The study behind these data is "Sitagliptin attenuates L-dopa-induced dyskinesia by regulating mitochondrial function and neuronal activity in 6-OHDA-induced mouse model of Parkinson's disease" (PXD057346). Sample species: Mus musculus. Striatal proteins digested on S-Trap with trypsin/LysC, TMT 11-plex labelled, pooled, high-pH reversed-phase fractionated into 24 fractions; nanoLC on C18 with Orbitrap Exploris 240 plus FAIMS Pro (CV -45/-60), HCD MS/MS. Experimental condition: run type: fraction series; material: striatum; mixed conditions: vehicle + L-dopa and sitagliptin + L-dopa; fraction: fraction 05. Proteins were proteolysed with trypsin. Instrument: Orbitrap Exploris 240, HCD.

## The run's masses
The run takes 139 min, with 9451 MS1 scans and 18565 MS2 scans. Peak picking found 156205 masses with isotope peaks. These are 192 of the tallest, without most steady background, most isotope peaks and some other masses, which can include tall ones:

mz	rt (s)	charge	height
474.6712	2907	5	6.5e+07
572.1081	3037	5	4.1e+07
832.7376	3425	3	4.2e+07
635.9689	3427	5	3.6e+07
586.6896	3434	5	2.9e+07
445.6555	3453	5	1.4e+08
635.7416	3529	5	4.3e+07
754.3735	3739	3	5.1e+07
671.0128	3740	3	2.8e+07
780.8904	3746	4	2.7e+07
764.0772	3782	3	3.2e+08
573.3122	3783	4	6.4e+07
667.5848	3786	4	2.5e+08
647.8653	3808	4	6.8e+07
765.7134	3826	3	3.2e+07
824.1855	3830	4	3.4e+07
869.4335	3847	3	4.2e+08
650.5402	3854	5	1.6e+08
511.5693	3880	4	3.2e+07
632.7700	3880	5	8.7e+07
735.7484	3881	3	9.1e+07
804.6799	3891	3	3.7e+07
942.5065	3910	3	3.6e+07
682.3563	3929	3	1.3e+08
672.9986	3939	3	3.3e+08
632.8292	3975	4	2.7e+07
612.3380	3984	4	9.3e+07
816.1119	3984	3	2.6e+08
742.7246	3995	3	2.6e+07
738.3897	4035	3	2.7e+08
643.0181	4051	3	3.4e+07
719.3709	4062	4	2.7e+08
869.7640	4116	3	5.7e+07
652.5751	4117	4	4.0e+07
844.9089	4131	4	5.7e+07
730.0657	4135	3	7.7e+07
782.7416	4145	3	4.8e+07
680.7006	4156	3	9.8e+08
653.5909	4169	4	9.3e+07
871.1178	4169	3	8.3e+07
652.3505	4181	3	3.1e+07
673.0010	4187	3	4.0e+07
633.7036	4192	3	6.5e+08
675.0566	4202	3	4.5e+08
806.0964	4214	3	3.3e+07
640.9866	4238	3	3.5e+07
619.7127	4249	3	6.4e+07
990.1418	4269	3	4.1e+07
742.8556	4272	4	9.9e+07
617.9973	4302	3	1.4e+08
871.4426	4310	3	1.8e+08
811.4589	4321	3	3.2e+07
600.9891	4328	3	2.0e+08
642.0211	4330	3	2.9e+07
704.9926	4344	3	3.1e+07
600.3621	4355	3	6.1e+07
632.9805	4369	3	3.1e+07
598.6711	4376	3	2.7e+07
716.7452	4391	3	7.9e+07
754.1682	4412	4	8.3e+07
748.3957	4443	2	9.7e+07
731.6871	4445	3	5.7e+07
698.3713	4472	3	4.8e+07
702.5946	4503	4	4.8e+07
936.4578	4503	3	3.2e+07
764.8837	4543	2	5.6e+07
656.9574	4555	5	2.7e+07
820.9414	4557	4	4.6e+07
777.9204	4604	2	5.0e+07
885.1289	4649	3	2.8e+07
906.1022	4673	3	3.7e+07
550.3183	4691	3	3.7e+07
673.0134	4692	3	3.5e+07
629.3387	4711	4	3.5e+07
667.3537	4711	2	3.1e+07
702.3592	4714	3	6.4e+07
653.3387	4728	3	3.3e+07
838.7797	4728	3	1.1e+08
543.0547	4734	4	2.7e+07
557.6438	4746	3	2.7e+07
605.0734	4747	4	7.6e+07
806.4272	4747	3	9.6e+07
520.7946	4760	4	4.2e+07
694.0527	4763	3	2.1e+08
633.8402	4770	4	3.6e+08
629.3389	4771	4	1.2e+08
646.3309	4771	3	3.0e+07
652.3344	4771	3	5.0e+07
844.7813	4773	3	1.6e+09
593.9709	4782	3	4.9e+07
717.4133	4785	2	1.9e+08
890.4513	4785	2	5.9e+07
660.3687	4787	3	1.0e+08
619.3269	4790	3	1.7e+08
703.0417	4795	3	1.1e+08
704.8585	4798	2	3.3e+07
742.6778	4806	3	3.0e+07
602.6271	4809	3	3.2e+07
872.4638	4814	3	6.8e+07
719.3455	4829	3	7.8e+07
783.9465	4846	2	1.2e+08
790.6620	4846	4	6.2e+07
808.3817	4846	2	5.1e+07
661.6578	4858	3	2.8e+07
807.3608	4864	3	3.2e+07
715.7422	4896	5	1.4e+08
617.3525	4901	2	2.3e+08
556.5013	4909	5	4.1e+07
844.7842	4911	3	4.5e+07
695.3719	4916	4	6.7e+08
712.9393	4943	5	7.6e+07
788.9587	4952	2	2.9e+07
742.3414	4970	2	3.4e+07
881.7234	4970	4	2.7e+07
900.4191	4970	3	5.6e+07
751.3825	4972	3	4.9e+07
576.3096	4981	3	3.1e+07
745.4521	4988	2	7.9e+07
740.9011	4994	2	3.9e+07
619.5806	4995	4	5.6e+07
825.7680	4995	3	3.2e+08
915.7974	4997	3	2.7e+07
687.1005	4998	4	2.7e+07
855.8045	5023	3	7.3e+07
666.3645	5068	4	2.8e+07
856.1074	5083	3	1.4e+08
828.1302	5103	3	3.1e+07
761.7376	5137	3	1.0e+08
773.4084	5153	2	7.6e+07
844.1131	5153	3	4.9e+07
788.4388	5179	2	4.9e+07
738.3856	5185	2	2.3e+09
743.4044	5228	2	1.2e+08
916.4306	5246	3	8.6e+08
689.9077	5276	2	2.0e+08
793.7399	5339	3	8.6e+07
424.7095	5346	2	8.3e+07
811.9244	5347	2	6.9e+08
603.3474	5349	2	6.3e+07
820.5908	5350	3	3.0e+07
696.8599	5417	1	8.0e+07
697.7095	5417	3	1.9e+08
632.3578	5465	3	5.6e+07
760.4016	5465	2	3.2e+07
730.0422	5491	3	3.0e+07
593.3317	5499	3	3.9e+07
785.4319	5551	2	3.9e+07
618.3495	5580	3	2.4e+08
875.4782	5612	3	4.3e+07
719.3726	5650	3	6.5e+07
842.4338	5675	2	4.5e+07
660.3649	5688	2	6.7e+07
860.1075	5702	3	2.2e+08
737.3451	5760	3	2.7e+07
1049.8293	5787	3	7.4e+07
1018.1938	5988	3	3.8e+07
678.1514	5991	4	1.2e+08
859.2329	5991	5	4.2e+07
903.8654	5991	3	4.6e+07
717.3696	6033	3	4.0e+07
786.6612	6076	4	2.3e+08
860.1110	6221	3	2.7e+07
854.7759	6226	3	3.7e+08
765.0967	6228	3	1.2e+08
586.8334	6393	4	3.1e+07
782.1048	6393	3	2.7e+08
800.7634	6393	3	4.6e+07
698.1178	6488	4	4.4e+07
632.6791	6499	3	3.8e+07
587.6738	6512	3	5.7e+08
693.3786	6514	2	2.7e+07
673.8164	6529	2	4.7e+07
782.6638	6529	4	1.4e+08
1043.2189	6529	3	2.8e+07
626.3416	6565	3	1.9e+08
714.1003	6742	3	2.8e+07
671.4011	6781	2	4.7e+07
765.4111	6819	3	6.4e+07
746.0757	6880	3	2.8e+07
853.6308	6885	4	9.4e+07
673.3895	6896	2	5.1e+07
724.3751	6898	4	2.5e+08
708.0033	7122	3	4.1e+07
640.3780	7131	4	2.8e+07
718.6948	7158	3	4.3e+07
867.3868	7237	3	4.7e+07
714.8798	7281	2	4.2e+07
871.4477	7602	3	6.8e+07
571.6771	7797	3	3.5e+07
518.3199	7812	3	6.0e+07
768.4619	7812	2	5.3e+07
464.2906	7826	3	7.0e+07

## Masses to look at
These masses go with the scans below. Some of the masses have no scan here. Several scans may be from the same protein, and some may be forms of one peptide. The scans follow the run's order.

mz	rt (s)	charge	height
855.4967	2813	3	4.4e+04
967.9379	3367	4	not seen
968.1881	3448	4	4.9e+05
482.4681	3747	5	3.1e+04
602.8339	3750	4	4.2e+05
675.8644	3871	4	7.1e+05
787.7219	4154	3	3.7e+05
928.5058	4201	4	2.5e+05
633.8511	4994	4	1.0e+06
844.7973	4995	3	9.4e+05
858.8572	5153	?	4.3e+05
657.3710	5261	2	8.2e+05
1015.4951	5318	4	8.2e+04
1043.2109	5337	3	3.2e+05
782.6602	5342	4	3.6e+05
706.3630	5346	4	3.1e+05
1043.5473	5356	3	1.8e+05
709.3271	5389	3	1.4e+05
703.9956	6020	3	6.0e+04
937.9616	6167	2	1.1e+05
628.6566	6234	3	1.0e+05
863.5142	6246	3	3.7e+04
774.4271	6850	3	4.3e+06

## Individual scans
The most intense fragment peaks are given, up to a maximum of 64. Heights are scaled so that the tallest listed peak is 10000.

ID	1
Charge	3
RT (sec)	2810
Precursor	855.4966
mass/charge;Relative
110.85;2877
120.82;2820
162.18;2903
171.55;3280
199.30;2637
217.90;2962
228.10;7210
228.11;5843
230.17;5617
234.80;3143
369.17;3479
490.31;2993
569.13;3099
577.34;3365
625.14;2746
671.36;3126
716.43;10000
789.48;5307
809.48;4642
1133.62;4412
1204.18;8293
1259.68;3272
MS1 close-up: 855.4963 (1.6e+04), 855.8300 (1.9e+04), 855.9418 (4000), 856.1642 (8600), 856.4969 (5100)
Top candidate: (tmt)-K(tmt)SDGK(tmt)IDVSVEAASGGK(tmt) [0.90]
Fragment assignments:
mz,ion
490.31,y3
577.34,y4
1133.62,y10
789.48,b3
716.43,b7++
809.48,b9++
230.17,tag ion

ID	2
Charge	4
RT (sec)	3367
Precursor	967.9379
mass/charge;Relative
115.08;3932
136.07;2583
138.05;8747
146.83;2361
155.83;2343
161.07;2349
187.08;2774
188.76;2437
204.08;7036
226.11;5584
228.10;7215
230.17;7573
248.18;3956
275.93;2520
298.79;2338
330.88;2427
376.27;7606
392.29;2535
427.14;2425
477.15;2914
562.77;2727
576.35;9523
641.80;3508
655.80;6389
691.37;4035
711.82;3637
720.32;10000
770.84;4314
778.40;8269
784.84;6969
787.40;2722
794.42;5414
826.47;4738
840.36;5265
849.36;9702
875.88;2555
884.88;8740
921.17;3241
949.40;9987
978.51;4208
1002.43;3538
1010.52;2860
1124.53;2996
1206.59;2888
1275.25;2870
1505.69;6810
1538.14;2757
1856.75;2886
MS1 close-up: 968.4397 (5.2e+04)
Top candidate: (tmt)-LQGEHSQN(deam)GEEEEAEIQPQPDGEESISDAEK(tmt) [0.85]
Fragment assignments:
mz,ion
376.27,y1
576.35,y3
691.37,y4
778.40,y5
978.51,y7
1505.69,y12
794.42,b5
1124.53,b8
562.77,b8++
655.80,b10++
720.32,b11++
784.84,b12++
849.36,b13++
884.88,b14++
949.40,b15++
840.36,b13-H2O++
875.88,b14-H2O++
226.11,int(QP)
230.17,tag ion

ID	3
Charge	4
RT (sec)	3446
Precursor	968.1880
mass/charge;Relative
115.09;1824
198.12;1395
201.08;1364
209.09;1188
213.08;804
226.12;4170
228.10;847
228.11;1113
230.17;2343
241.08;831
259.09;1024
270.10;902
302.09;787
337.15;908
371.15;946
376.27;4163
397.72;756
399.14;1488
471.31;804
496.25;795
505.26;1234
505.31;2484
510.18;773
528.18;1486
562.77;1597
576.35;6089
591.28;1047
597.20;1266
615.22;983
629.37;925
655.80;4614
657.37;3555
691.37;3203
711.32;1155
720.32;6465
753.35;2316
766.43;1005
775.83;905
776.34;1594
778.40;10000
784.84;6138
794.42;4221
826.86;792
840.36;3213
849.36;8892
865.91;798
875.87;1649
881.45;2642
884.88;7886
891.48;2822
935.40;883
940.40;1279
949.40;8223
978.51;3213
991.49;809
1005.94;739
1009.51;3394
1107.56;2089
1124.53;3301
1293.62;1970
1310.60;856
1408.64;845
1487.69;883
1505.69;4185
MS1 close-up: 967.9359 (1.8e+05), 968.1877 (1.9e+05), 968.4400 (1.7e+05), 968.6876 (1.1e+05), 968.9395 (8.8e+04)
Top candidate: (tmt)-LQGEHSQN(deam)GEEEEAEIQPQPDGEESISDAEK(tmt) as its M+1 isotope [0.85]
Fragment assignments:
mz,ion
376.27,y1
505.31,y2
576.35,y3
691.37,y4
778.40,y5
891.48,y6
978.51,y7
1107.56,y8
1293.62,y10
1408.64,y11
1505.69,y12
753.35,y12++
865.91,y14++
471.31,b2
657.37,b4
794.42,b5
397.72,b5++
881.45,b6
1009.51,b7
505.26,b7++
1124.53,b8
562.77,b8++
591.28,b9++
1310.60,b10
655.80,b10++
720.32,b11++
784.84,b12++
849.36,b13++
884.88,b14++
949.40,b15++
1005.94,b16++
1487.69,y12-H2O
991.49,b7-H2O
496.25,b7-H2O++
711.32,b11-H2O++
775.83,b12-H2O++
776.34,b12-NH3++
840.36,b13-H2O++
875.87,b14-H2O++
940.40,b15-H2O++
629.37,a4
766.43,a5
198.12,int(QP-CO)
201.08,int(EA)
213.08,int(PD)
226.12,int(QP)
241.08,int(EE-H2O)
259.09,int(EE)
270.10,int(PDG)
302.09,int(N(deam)GE)
399.14,int(PDGE)
528.18,int(PDGEE)
615.22,int(PDGEES)
230.17,tag ion

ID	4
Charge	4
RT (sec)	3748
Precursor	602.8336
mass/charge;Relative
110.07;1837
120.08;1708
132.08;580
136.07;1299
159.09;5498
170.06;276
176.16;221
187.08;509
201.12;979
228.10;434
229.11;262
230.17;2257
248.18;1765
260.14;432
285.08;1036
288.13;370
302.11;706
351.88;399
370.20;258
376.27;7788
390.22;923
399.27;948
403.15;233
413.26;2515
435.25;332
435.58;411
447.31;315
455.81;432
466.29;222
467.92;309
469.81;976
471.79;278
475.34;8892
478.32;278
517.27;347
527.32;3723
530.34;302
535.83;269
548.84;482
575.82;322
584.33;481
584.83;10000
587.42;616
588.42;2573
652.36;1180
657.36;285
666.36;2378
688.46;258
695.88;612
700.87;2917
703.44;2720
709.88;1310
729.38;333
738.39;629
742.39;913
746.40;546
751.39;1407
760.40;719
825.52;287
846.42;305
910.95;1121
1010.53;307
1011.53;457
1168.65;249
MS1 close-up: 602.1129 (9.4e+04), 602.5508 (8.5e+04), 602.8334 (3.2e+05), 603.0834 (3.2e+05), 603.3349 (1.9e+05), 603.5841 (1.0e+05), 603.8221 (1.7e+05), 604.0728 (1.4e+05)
Top candidate: (tmt)-K(tmt)THIDDYSTWDIVK(tmt) [0.99]
Fragment assignments:
mz,ion
376.27,y1
475.34,y2
588.42,y3
703.44,y4
587.42,b1
688.46,b2
825.52,b3
413.26,b3++
469.81,b4++
527.32,b5++
351.88,b5+++
1168.65,b6
584.83,b6++
390.22,b6+++
666.36,b7++
709.88,b8++
760.40,b9++
910.95,b11++
575.82,b6-H2O++
700.87,b8-H2O++
751.39,b9-H2O++
201.12,int(ID-CO)
229.11,int(ID)
260.14,int(TW-CO)
288.13,int(TW)
302.11,int(WD)
403.15,int(TWD)
110.07,immonium H
136.07,immonium Y
159.09,immonium W
230.17,tag ion

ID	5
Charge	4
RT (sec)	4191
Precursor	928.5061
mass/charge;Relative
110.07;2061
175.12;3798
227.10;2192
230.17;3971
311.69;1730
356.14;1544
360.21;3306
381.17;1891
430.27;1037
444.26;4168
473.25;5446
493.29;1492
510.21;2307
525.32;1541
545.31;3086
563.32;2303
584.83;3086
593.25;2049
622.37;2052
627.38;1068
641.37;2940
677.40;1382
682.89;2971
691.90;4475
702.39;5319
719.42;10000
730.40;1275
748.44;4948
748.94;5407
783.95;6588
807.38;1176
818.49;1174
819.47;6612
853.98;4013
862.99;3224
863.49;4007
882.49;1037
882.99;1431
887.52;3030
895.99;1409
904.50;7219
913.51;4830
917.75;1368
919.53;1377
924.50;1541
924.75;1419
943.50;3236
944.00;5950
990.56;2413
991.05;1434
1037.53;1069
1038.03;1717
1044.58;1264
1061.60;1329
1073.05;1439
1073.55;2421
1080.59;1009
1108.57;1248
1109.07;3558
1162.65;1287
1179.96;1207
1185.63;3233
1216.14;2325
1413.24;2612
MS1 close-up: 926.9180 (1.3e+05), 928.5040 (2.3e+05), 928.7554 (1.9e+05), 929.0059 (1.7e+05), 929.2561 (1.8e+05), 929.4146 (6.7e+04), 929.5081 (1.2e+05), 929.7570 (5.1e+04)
Top candidate: (tmt)-GADGK(tmt)PPSLTLAASTPGPEETLTAATVPPPPRR [0.99]
Fragment assignments:
mz,ion
175.12,y1
525.32,y4
622.37,y5
311.69,y5++
719.42,y6
360.21,y6++
818.49,y7
919.53,y8
1061.60,y10
1162.65,y11
943.50,y18++
1037.53,y20++
1073.05,y21++
1108.57,y22++
473.25,b3
887.52,b5
444.26,b5++
584.83,b8++
641.37,b9++
691.90,b10++
748.44,b11++
783.95,b12++
819.47,b13++
862.99,b14++
913.51,b15++
702.39,y6-NH3
1044.58,y10-NH3
682.89,b10-H2O++
853.98,b14-H2O++
904.50,b15-H2O++
227.10,int(PE)
356.14,int(PEE)
381.17,int(PGPE)
510.21,int(PGPEE)
545.31,int(PPPPR)
230.17,tag ion
748.94,b11++ iso1
863.49,b14++ iso1
944.00,y18++ iso1
1038.03,y20++ iso1
1073.55,y21++ iso1

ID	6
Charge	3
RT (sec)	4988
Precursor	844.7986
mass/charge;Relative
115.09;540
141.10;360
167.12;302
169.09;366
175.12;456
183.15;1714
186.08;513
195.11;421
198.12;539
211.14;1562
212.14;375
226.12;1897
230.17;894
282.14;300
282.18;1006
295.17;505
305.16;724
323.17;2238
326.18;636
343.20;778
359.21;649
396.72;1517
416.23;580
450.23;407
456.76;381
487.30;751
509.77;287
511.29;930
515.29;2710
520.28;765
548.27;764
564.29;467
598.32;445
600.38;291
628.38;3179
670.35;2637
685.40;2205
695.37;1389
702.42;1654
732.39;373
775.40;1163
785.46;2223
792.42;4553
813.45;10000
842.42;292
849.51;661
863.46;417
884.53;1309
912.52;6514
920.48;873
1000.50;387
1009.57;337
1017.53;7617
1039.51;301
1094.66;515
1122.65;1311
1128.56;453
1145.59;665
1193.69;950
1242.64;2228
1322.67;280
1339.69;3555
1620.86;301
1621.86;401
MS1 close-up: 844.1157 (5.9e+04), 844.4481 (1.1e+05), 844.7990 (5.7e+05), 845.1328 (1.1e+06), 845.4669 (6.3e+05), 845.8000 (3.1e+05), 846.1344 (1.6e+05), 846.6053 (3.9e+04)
Top candidate: (tmt)-EGVLGQVPLAPPQPGAPPSPAPAR [0.99]
Fragment assignments:
mz,ion
175.12,y1
343.20,y3
511.29,y5
598.32,y6
695.37,y7
792.42,y8
396.72,y8++
863.46,y9
920.48,y10
1017.53,y11
1145.59,y12
1242.64,y13
1339.69,y14
670.35,y14++
1620.86,y17
359.21,b1
416.23,b2
515.29,b3
628.38,b4
685.40,b5
813.45,b6
912.52,b7
1009.57,b8
1122.65,b9
1193.69,b10
326.18,y3-NH3
775.40,y8-NH3
1000.50,y11-NH3
1128.56,y12-NH3
564.29,y12-H2O++
1322.67,y14-NH3
487.30,a3
600.38,a4
785.46,a6
884.53,a7
1094.66,a9
141.10,int(AP-CO)
167.12,int(PP-CO)
169.09,int(AP)
183.15,int(PL-CO)
186.08,int(GQ)
195.11,int(PP)
198.12,int(PQ-CO)
211.14,int(PL)
226.12,int(PQ)
282.14,int(PPS)
282.18,int(PLA)
323.17,int(PPQ)
450.23,int(PPSPA)
548.27,int(PPQPGA)
230.17,tag ion
1621.86,y17 iso1

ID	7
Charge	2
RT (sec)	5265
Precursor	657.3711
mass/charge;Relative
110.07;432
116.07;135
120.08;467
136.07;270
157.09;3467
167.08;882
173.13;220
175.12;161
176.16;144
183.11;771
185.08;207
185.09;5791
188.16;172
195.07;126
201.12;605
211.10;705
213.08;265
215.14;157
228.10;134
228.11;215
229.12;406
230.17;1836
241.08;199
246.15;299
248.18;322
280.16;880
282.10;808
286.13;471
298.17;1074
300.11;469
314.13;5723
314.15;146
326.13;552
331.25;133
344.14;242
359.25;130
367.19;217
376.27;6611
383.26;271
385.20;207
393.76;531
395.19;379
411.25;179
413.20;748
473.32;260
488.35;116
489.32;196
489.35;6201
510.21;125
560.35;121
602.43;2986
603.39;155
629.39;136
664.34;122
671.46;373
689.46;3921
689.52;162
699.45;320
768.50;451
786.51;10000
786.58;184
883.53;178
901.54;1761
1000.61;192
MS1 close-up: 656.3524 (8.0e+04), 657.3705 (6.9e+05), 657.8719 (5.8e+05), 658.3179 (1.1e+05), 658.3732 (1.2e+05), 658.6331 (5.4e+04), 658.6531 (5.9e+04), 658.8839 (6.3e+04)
Top candidate: not identified

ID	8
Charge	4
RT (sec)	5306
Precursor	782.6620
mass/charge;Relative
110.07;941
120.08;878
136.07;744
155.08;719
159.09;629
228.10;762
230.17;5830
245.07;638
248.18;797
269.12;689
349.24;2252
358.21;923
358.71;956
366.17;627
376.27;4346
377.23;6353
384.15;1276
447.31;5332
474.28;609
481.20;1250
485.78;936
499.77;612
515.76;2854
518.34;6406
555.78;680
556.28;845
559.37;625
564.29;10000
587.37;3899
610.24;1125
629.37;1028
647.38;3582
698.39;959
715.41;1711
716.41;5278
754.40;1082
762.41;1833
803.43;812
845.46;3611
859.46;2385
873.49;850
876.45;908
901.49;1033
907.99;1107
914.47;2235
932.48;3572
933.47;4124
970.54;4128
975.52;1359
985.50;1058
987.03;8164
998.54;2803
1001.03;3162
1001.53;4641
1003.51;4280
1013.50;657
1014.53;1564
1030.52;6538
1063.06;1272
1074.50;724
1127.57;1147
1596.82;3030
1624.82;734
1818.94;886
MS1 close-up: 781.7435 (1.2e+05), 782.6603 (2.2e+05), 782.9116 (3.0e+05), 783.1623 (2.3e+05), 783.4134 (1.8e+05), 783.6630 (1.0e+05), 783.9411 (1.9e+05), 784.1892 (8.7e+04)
Top candidate: (tmt)-FPLEESAPPGPRPLPWPPGNDEAAK(tmt) [0.99]
Fragment assignments:
mz,ion
376.27,y1
447.31,y2
518.34,y3
647.38,y4
762.41,y5
876.45,y6
933.47,y7
1030.52,y8
515.76,y8++
1127.57,y9
564.29,y9++
1014.53,y17++
1063.06,y18++
377.23,b1
474.28,b2
587.37,b3
716.41,b4
932.48,b6
1003.51,b7
754.40,b12++
859.46,b14++
907.99,b15++
1001.03,b16++
629.37,y4-H2O
1013.50,y8-NH3
555.78,y9-NH3++
914.47,b6-H2O
985.50,b7-H2O
349.24,a1
559.37,a3
975.52,a7
155.08,int(PG)
245.07,int(DE)
269.12,int(PGN)
366.17,int(PPGN)
384.15,int(PGND)
481.20,int(PPGND)
610.24,int(PPGNDE)
120.08,immonium F
159.09,immonium W
230.17,tag ion
556.28,y9-NH3++ iso1
1001.53,b16++ iso1

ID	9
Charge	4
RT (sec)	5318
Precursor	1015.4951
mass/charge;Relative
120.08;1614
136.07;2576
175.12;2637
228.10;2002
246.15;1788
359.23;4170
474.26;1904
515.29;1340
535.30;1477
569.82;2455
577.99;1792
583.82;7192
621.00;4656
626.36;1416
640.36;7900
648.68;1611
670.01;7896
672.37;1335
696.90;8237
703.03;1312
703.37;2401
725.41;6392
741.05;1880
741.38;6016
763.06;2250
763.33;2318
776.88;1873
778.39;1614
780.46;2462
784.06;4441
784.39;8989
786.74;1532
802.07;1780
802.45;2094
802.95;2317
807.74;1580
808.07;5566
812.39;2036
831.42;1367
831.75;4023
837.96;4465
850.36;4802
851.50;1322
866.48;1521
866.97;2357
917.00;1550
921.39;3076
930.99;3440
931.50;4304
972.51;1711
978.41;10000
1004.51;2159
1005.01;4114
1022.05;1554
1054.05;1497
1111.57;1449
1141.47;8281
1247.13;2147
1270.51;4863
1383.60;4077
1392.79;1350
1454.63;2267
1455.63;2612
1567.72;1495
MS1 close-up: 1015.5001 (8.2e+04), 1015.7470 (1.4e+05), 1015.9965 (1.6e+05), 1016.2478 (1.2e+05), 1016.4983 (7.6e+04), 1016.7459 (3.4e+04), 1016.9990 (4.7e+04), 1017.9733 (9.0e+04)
Top candidate: (tmt)-STDRVLGAHILGPGAGEM(ox)VNEAALALEYGASC(cam)EDIAR [0.99]
Fragment assignments:
mz,ion
175.12,y1
246.15,y2
359.23,y3
474.26,y4
763.33,y6
850.36,y7
921.39,y8
978.41,y9
1141.47,y10
1270.51,y11
1383.60,y12
1454.63,y13
1567.72,y14
515.29,b8++
583.82,b9++
640.36,b10++
1392.79,b11
696.90,b11++
725.41,b12++
802.45,b14++
535.30,b14+++
837.96,b15++
866.48,b16++
577.99,b16+++
930.99,b17++
621.00,b17+++
1004.51,b18++
670.01,b18+++
1054.05,b19++
703.03,b19+++
741.05,b20+++
784.06,b21+++
807.74,b22+++
831.42,b23+++
136.07,immonium Y
703.37,b19+++ iso1
784.39,b21+++ iso1
802.95,b14++ iso1
866.97,b16++ iso1
931.50,b17++ iso1
1005.01,b18++ iso1
1455.63,y13 iso1

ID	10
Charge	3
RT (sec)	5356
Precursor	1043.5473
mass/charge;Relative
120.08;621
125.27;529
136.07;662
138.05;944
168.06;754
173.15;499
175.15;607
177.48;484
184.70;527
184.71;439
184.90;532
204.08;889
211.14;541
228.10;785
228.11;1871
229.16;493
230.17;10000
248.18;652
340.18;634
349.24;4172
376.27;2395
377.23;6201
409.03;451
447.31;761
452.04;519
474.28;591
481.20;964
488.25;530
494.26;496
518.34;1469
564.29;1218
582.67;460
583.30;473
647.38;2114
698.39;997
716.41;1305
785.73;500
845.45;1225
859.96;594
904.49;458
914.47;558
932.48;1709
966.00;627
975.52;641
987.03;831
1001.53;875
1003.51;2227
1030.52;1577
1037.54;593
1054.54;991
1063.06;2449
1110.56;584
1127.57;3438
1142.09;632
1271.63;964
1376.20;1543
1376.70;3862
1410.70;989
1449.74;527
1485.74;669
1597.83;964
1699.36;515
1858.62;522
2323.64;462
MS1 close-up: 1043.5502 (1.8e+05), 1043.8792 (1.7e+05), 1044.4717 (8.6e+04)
Top candidate: (tmt)-FPLEESAPPGPRPLPWPPGNDEAAK(tmt) as its M+1 isotope [0.99]
Fragment assignments:
mz,ion
376.27,y1
447.31,y2
518.34,y3
647.38,y4
1030.52,y8
1127.57,y9
564.29,y9++
1410.70,y11
966.00,y16++
1063.06,y18++
1142.09,y20++
1376.20,y24++
377.23,b1
474.28,b2
716.41,b4
845.45,b5
932.48,b6
1003.51,b7
1054.54,y18-NH3++
914.47,b6-H2O
349.24,a1
904.49,a6
975.52,a7
1037.54,parent-NH3+++
211.14,int(PL)
340.18,int(PLE)
481.20,int(PPGND)
120.08,immonium F
230.17,tag ion
1376.70,y24++ iso1

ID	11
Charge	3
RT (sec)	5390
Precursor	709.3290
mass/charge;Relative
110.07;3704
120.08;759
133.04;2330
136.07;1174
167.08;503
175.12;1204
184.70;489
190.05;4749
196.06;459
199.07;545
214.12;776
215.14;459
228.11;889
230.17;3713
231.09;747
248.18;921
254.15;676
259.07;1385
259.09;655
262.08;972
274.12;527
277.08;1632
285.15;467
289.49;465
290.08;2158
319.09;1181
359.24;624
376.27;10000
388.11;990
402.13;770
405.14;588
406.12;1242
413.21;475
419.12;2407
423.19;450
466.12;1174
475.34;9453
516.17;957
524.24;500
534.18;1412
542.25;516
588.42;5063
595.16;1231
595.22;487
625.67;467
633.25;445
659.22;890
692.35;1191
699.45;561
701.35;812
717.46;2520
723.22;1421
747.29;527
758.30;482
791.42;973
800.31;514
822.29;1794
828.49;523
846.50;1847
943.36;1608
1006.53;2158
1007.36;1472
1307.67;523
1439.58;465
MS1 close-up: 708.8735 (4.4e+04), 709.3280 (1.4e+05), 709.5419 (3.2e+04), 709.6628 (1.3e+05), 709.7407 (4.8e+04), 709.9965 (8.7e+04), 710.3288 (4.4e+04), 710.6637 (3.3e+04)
Top candidate: (ac)-M(ox)EM(ox)EQVNALC(cam)EELVK(tmt) [0.99]
Fragment assignments:
mz,ion
376.27,y1
475.34,y2
588.42,y3
717.46,y4
846.50,y5
1006.53,y6
190.05,b1
319.09,b2
466.12,b3
595.16,b4
723.22,b5
822.29,b6
1007.36,b8
359.24,y1-NH3
699.45,y4-H2O
828.49,y5-H2O
402.13,b3-CH4SO
659.22,b5-CH4SO
758.30,b6-CH4SO
943.36,b8-CH4SO
214.12,int(VN)
231.09,int(EE-CO)
259.07,int(EM(ox)-H2O)
259.09,int(EE)
262.08,int(C(cam)E-CO)
274.12,int(LC(cam))
277.08,int(EM(ox))
285.15,int(VNA)
290.08,int(C(cam)E)
388.11,int(EM(ox)E-H2O)
405.14,int(M(ox)EQ)
406.12,int(EM(ox)E)
413.21,int(QVNA)
419.12,int(C(cam)EE)
534.18,int(EM(ox)EQ)
133.04,immonium C(cam)
230.17,tag ion

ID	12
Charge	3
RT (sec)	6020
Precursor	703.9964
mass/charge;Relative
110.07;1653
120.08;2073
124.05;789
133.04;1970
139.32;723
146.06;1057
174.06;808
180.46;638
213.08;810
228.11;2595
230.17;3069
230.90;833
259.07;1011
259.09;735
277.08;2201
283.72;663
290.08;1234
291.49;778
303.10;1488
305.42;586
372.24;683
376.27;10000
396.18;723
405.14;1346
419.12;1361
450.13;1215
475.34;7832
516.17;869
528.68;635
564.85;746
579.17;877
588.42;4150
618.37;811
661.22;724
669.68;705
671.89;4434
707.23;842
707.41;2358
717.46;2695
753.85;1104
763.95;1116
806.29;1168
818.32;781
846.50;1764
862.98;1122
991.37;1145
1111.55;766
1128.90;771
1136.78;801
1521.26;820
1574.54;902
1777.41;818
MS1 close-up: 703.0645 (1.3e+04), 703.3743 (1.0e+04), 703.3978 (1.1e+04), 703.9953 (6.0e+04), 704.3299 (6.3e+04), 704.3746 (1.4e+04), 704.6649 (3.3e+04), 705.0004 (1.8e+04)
Compared with scan 11, the neutral mass is about 16.00 Da lighter. Recurring here: scan 11's y1, y2, y3, y4 and y5. Moved by the same mass: scan 11's b1 to 174.06, b2 to 303.10, b3 to 450.13, b4 to 579.17, b5 to 707.23.
Top candidate: (ac)-MEM(ox)EQVNALC(cam)EELVK(tmt) [0.98]
Fragment assignments:
mz,ion
376.27,y1
475.34,y2
588.42,y3
717.46,y4
846.50,y5
174.06,b1
303.10,b2
450.13,b3
579.17,b4
707.23,b5
806.29,b6
991.37,b8
146.06,a1
259.07,int(EM(ox)-H2O)
259.09,int(EE)
277.08,int(EM(ox))
290.08,int(C(cam)E)
405.14,int(M(ox)EQ)
419.12,int(C(cam)EE)
133.04,immonium C(cam)
230.17,tag ion

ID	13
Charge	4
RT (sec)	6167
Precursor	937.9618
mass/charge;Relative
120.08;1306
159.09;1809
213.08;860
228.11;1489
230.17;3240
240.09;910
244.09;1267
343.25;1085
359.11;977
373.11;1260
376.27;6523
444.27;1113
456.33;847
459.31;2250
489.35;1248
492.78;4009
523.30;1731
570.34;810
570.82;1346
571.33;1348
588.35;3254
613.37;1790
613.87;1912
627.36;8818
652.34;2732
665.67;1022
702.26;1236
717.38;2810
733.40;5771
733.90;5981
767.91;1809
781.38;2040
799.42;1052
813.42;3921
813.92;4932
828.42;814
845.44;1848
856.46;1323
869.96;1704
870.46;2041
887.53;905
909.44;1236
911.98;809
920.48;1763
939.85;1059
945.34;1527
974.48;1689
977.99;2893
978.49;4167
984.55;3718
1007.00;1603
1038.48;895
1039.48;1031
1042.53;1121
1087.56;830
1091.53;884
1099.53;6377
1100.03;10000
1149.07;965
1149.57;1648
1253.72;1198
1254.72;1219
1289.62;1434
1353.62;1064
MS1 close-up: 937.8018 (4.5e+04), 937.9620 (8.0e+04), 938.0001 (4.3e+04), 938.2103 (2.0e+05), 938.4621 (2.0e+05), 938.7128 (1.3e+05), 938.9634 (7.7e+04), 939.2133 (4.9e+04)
Top candidate: (tmt)-IIQERN(deam)GVLPDC(cam)LTDGADVVSDLEQEEM(ox)K(tmt) [0.98]
Fragment assignments:
mz,ion
376.27,y1
523.30,y2
652.34,y3
781.38,y4
909.44,y5
1038.48,y6
1353.62,y9
343.25,b1
456.33,b2
984.55,b6
492.78,b6++
570.82,b8++
1253.72,b9
627.36,b9++
733.40,b11++
813.42,b12++
869.96,b13++
920.48,b14++
977.99,b15++
1099.53,b18++
1149.07,b19++
459.31,y2-CH4SO
588.35,y3-CH4SO
717.38,y4-CH4SO
845.44,y5-CH4SO
974.48,y6-CH4SO
1087.56,y7-CH4SO
1289.62,y9-CH4SO
213.08,int(PD)
244.09,int(DGA)
359.11,int(DGAD)
373.11,int(PDC(cam))
702.26,int(PDC(cam)LTD)
230.17,tag ion
571.33,b8++ iso1
733.90,b11++ iso1
813.92,b12++ iso1
870.46,b13++ iso1
978.49,b15++ iso1
1039.48,y6 iso1
1100.03,b18++ iso1
1149.57,b19++ iso1
1254.72,b9 iso1

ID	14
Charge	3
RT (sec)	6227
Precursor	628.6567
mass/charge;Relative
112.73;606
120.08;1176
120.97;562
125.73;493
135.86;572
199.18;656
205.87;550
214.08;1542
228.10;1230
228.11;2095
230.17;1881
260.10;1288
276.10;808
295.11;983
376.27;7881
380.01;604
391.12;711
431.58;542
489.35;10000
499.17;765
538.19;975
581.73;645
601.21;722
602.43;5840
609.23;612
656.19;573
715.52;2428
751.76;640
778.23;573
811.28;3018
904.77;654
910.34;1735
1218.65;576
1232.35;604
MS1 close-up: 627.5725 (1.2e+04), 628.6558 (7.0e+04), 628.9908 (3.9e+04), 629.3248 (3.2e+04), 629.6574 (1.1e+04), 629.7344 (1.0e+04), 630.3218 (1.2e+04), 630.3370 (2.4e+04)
Top candidate: FM(ox)QDASDVMQLLLK(tmt) [0.99]
Fragment assignments:
mz,ion
376.27,y1
489.35,y2
602.43,y3
715.52,y4
295.11,b2
538.19,b4
609.23,b5
811.28,b7
910.34,b8
260.10,int(MQ)
276.10,int(M(ox)Q)
391.12,int(M(ox)QD)
120.08,immonium F
230.17,tag ion

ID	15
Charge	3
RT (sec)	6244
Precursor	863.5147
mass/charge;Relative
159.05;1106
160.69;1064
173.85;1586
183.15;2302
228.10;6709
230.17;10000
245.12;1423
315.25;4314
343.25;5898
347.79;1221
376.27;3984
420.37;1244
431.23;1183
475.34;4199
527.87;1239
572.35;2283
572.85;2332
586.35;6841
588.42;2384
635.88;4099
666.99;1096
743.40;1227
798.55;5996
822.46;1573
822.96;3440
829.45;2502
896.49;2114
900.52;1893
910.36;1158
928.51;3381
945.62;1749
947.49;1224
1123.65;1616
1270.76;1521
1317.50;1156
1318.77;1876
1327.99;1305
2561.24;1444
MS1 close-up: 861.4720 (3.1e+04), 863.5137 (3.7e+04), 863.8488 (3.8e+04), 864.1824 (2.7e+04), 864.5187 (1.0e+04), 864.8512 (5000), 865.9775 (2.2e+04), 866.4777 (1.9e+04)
Top candidate: (tmt)-IPSGK(tmt)TEVPFEFPLLVK(tmt) [0.99]
Fragment assignments:
mz,ion
376.27,y1
475.34,y2
588.42,y3
798.55,y5
945.62,y6
1318.77,y9
1123.65,y16++
343.25,b1
586.35,b7++
1270.76,b8
635.88,b8++
822.46,b11++
315.25,a1
245.12,int(PF)
829.45,int(PSGK(tmt)TE)
230.17,tag ion

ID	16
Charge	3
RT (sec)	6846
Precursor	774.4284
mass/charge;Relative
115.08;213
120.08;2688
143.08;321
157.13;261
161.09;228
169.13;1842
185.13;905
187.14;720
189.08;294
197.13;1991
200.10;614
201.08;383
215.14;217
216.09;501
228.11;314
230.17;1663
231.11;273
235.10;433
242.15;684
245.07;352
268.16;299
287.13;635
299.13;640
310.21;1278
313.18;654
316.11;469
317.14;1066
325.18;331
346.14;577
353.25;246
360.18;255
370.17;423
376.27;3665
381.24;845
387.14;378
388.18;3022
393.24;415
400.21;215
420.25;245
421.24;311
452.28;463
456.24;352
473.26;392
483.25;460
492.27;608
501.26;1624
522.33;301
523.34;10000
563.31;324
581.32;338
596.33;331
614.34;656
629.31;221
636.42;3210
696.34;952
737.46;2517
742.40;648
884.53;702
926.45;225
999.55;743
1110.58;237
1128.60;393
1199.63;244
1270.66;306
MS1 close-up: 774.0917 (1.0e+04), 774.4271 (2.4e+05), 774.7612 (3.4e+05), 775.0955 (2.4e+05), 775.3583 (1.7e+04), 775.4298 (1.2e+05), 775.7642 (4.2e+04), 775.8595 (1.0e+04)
Top candidate: TSQAILQPVLAAEDFTIFK(tmt) [0.99]
Fragment assignments:
mz,ion
376.27,y1
523.34,y2
636.42,y3
737.46,y4
884.53,y5
999.55,y6
1128.60,y7
1199.63,y8
1270.66,y9
189.08,b2
317.14,b3
388.18,b4
501.26,b5
614.34,b6
742.40,b7
1110.58,y7-H2O
299.13,b3-H2O
370.17,b4-H2O
483.25,b5-H2O
596.33,b6-H2O
161.09,a2
360.18,a4
473.26,a5
115.08,int(AA-CO)
143.08,int(AA)
157.13,int(AI-CO)
169.13,int(PV-CO)
185.13,int(AI)
187.14,int(TI-CO)
197.13,int(PV)
200.10,int(QA)
201.08,int(AE)
215.14,int(TI)
216.09,int(SQ)
242.15,int(LQ)
245.07,int(ED)
287.13,int(SQA)
310.21,int(PVL)
313.18,int(QAI)
316.11,int(AED)
325.18,int(QPV)
381.24,int(PVLA)
387.14,int(AAED)
400.21,int(SQAI)
452.28,int(ILQP)
581.32,int(PVLAAE)
120.08,immonium F
230.17,tag ion

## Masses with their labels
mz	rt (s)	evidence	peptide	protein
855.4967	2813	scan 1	(tmt)-K(tmt)SDGK(tmt)IDVSVEAASGGK(tmt)	Dld
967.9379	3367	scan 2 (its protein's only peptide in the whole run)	(tmt)-LQGEHSQN(deam)GEEEEAEIQPQPDGEESISDAEK(tmt)	Rilpl1 (rests on one peptide)
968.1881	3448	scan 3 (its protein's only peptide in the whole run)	(tmt)-LQGEHSQN(deam)GEEEEAEIQPQPDGEESISDAEK(tmt) as its M+1 isotope	Rilpl1 (rests on one peptide)
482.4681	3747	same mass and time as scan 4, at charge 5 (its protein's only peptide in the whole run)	(tmt)-K(tmt)THIDDYSTWDIVK(tmt)	Zdhhc17 (rests on one peptide)
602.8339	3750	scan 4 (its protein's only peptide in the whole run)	(tmt)-K(tmt)THIDDYSTWDIVK(tmt)	Zdhhc17 (rests on one peptide)
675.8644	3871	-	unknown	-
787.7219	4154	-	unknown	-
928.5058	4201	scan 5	(tmt)-GADGK(tmt)PPSLTLAASTPGPEETLTAATVPPPPRR	Prrc2a
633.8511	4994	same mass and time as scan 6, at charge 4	(tmt)-EGVLGQVPLAPPQPGAPPSPAPAR	Prrc2a
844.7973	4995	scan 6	(tmt)-EGVLGQVPLAPPQPGAPPSPAPAR	Prrc2a
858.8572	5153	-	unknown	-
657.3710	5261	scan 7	unknown	-
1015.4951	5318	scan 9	(tmt)-STDRVLGAHILGPGAGEM(ox)VNEAALALEYGASC(cam)EDIAR	Dld
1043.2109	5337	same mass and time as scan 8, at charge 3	(tmt)-FPLEESAPPGPRPLPWPPGNDEAAK(tmt)	Prrc2a
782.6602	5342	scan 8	(tmt)-FPLEESAPPGPRPLPWPPGNDEAAK(tmt)	Prrc2a
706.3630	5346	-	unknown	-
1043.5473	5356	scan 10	(tmt)-FPLEESAPPGPRPLPWPPGNDEAAK(tmt) as its M+1 isotope	Prrc2a
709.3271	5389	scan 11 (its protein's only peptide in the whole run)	(ac)-M(ox)EM(ox)EQVNALC(cam)EELVK(tmt)	Xpo5 (rests on one peptide)
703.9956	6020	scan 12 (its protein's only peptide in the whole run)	(ac)-MEM(ox)EQVNALC(cam)EELVK(tmt)	Xpo5 (rests on one peptide)
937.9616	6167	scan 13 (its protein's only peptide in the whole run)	(tmt)-IIQERN(deam)GVLPDC(cam)LTDGADVVSDLEQEEM(ox)K(tmt)	Cfap36 (rests on one peptide)
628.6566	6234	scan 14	FM(ox)QDASDVMQLLLK(tmt)	Ipo5
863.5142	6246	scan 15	(tmt)-IPSGK(tmt)TEVPFEFPLLVK(tmt)	Vps26c
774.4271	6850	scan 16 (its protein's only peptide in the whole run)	TSQAILQPVLAAEDFTIFK(tmt)	Cfap36 (rests on one peptide)

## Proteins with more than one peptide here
- Scans 1 and 9: 2 peptides of Dihydrolipoyl dehydrogenase, mitochondrial (Dld, O08749). These scans cover residues 284-300 and 446-482 of its 509 residues.
- Scans 5, 6, 8 and 10: 3 peptides of Protein PRRC2A (Prrc2a, Q7TSC1). These scans cover residues 854-878, 1127-1150 and 1265-1297 of its 2158 residues.
- Scans 13 and 16: 2 peptides of Cilia- and flagella-associated protein 36 (Cfap36, Q8C6E0). These scans cover residues 92-110 and 127-155 of its 343 residues.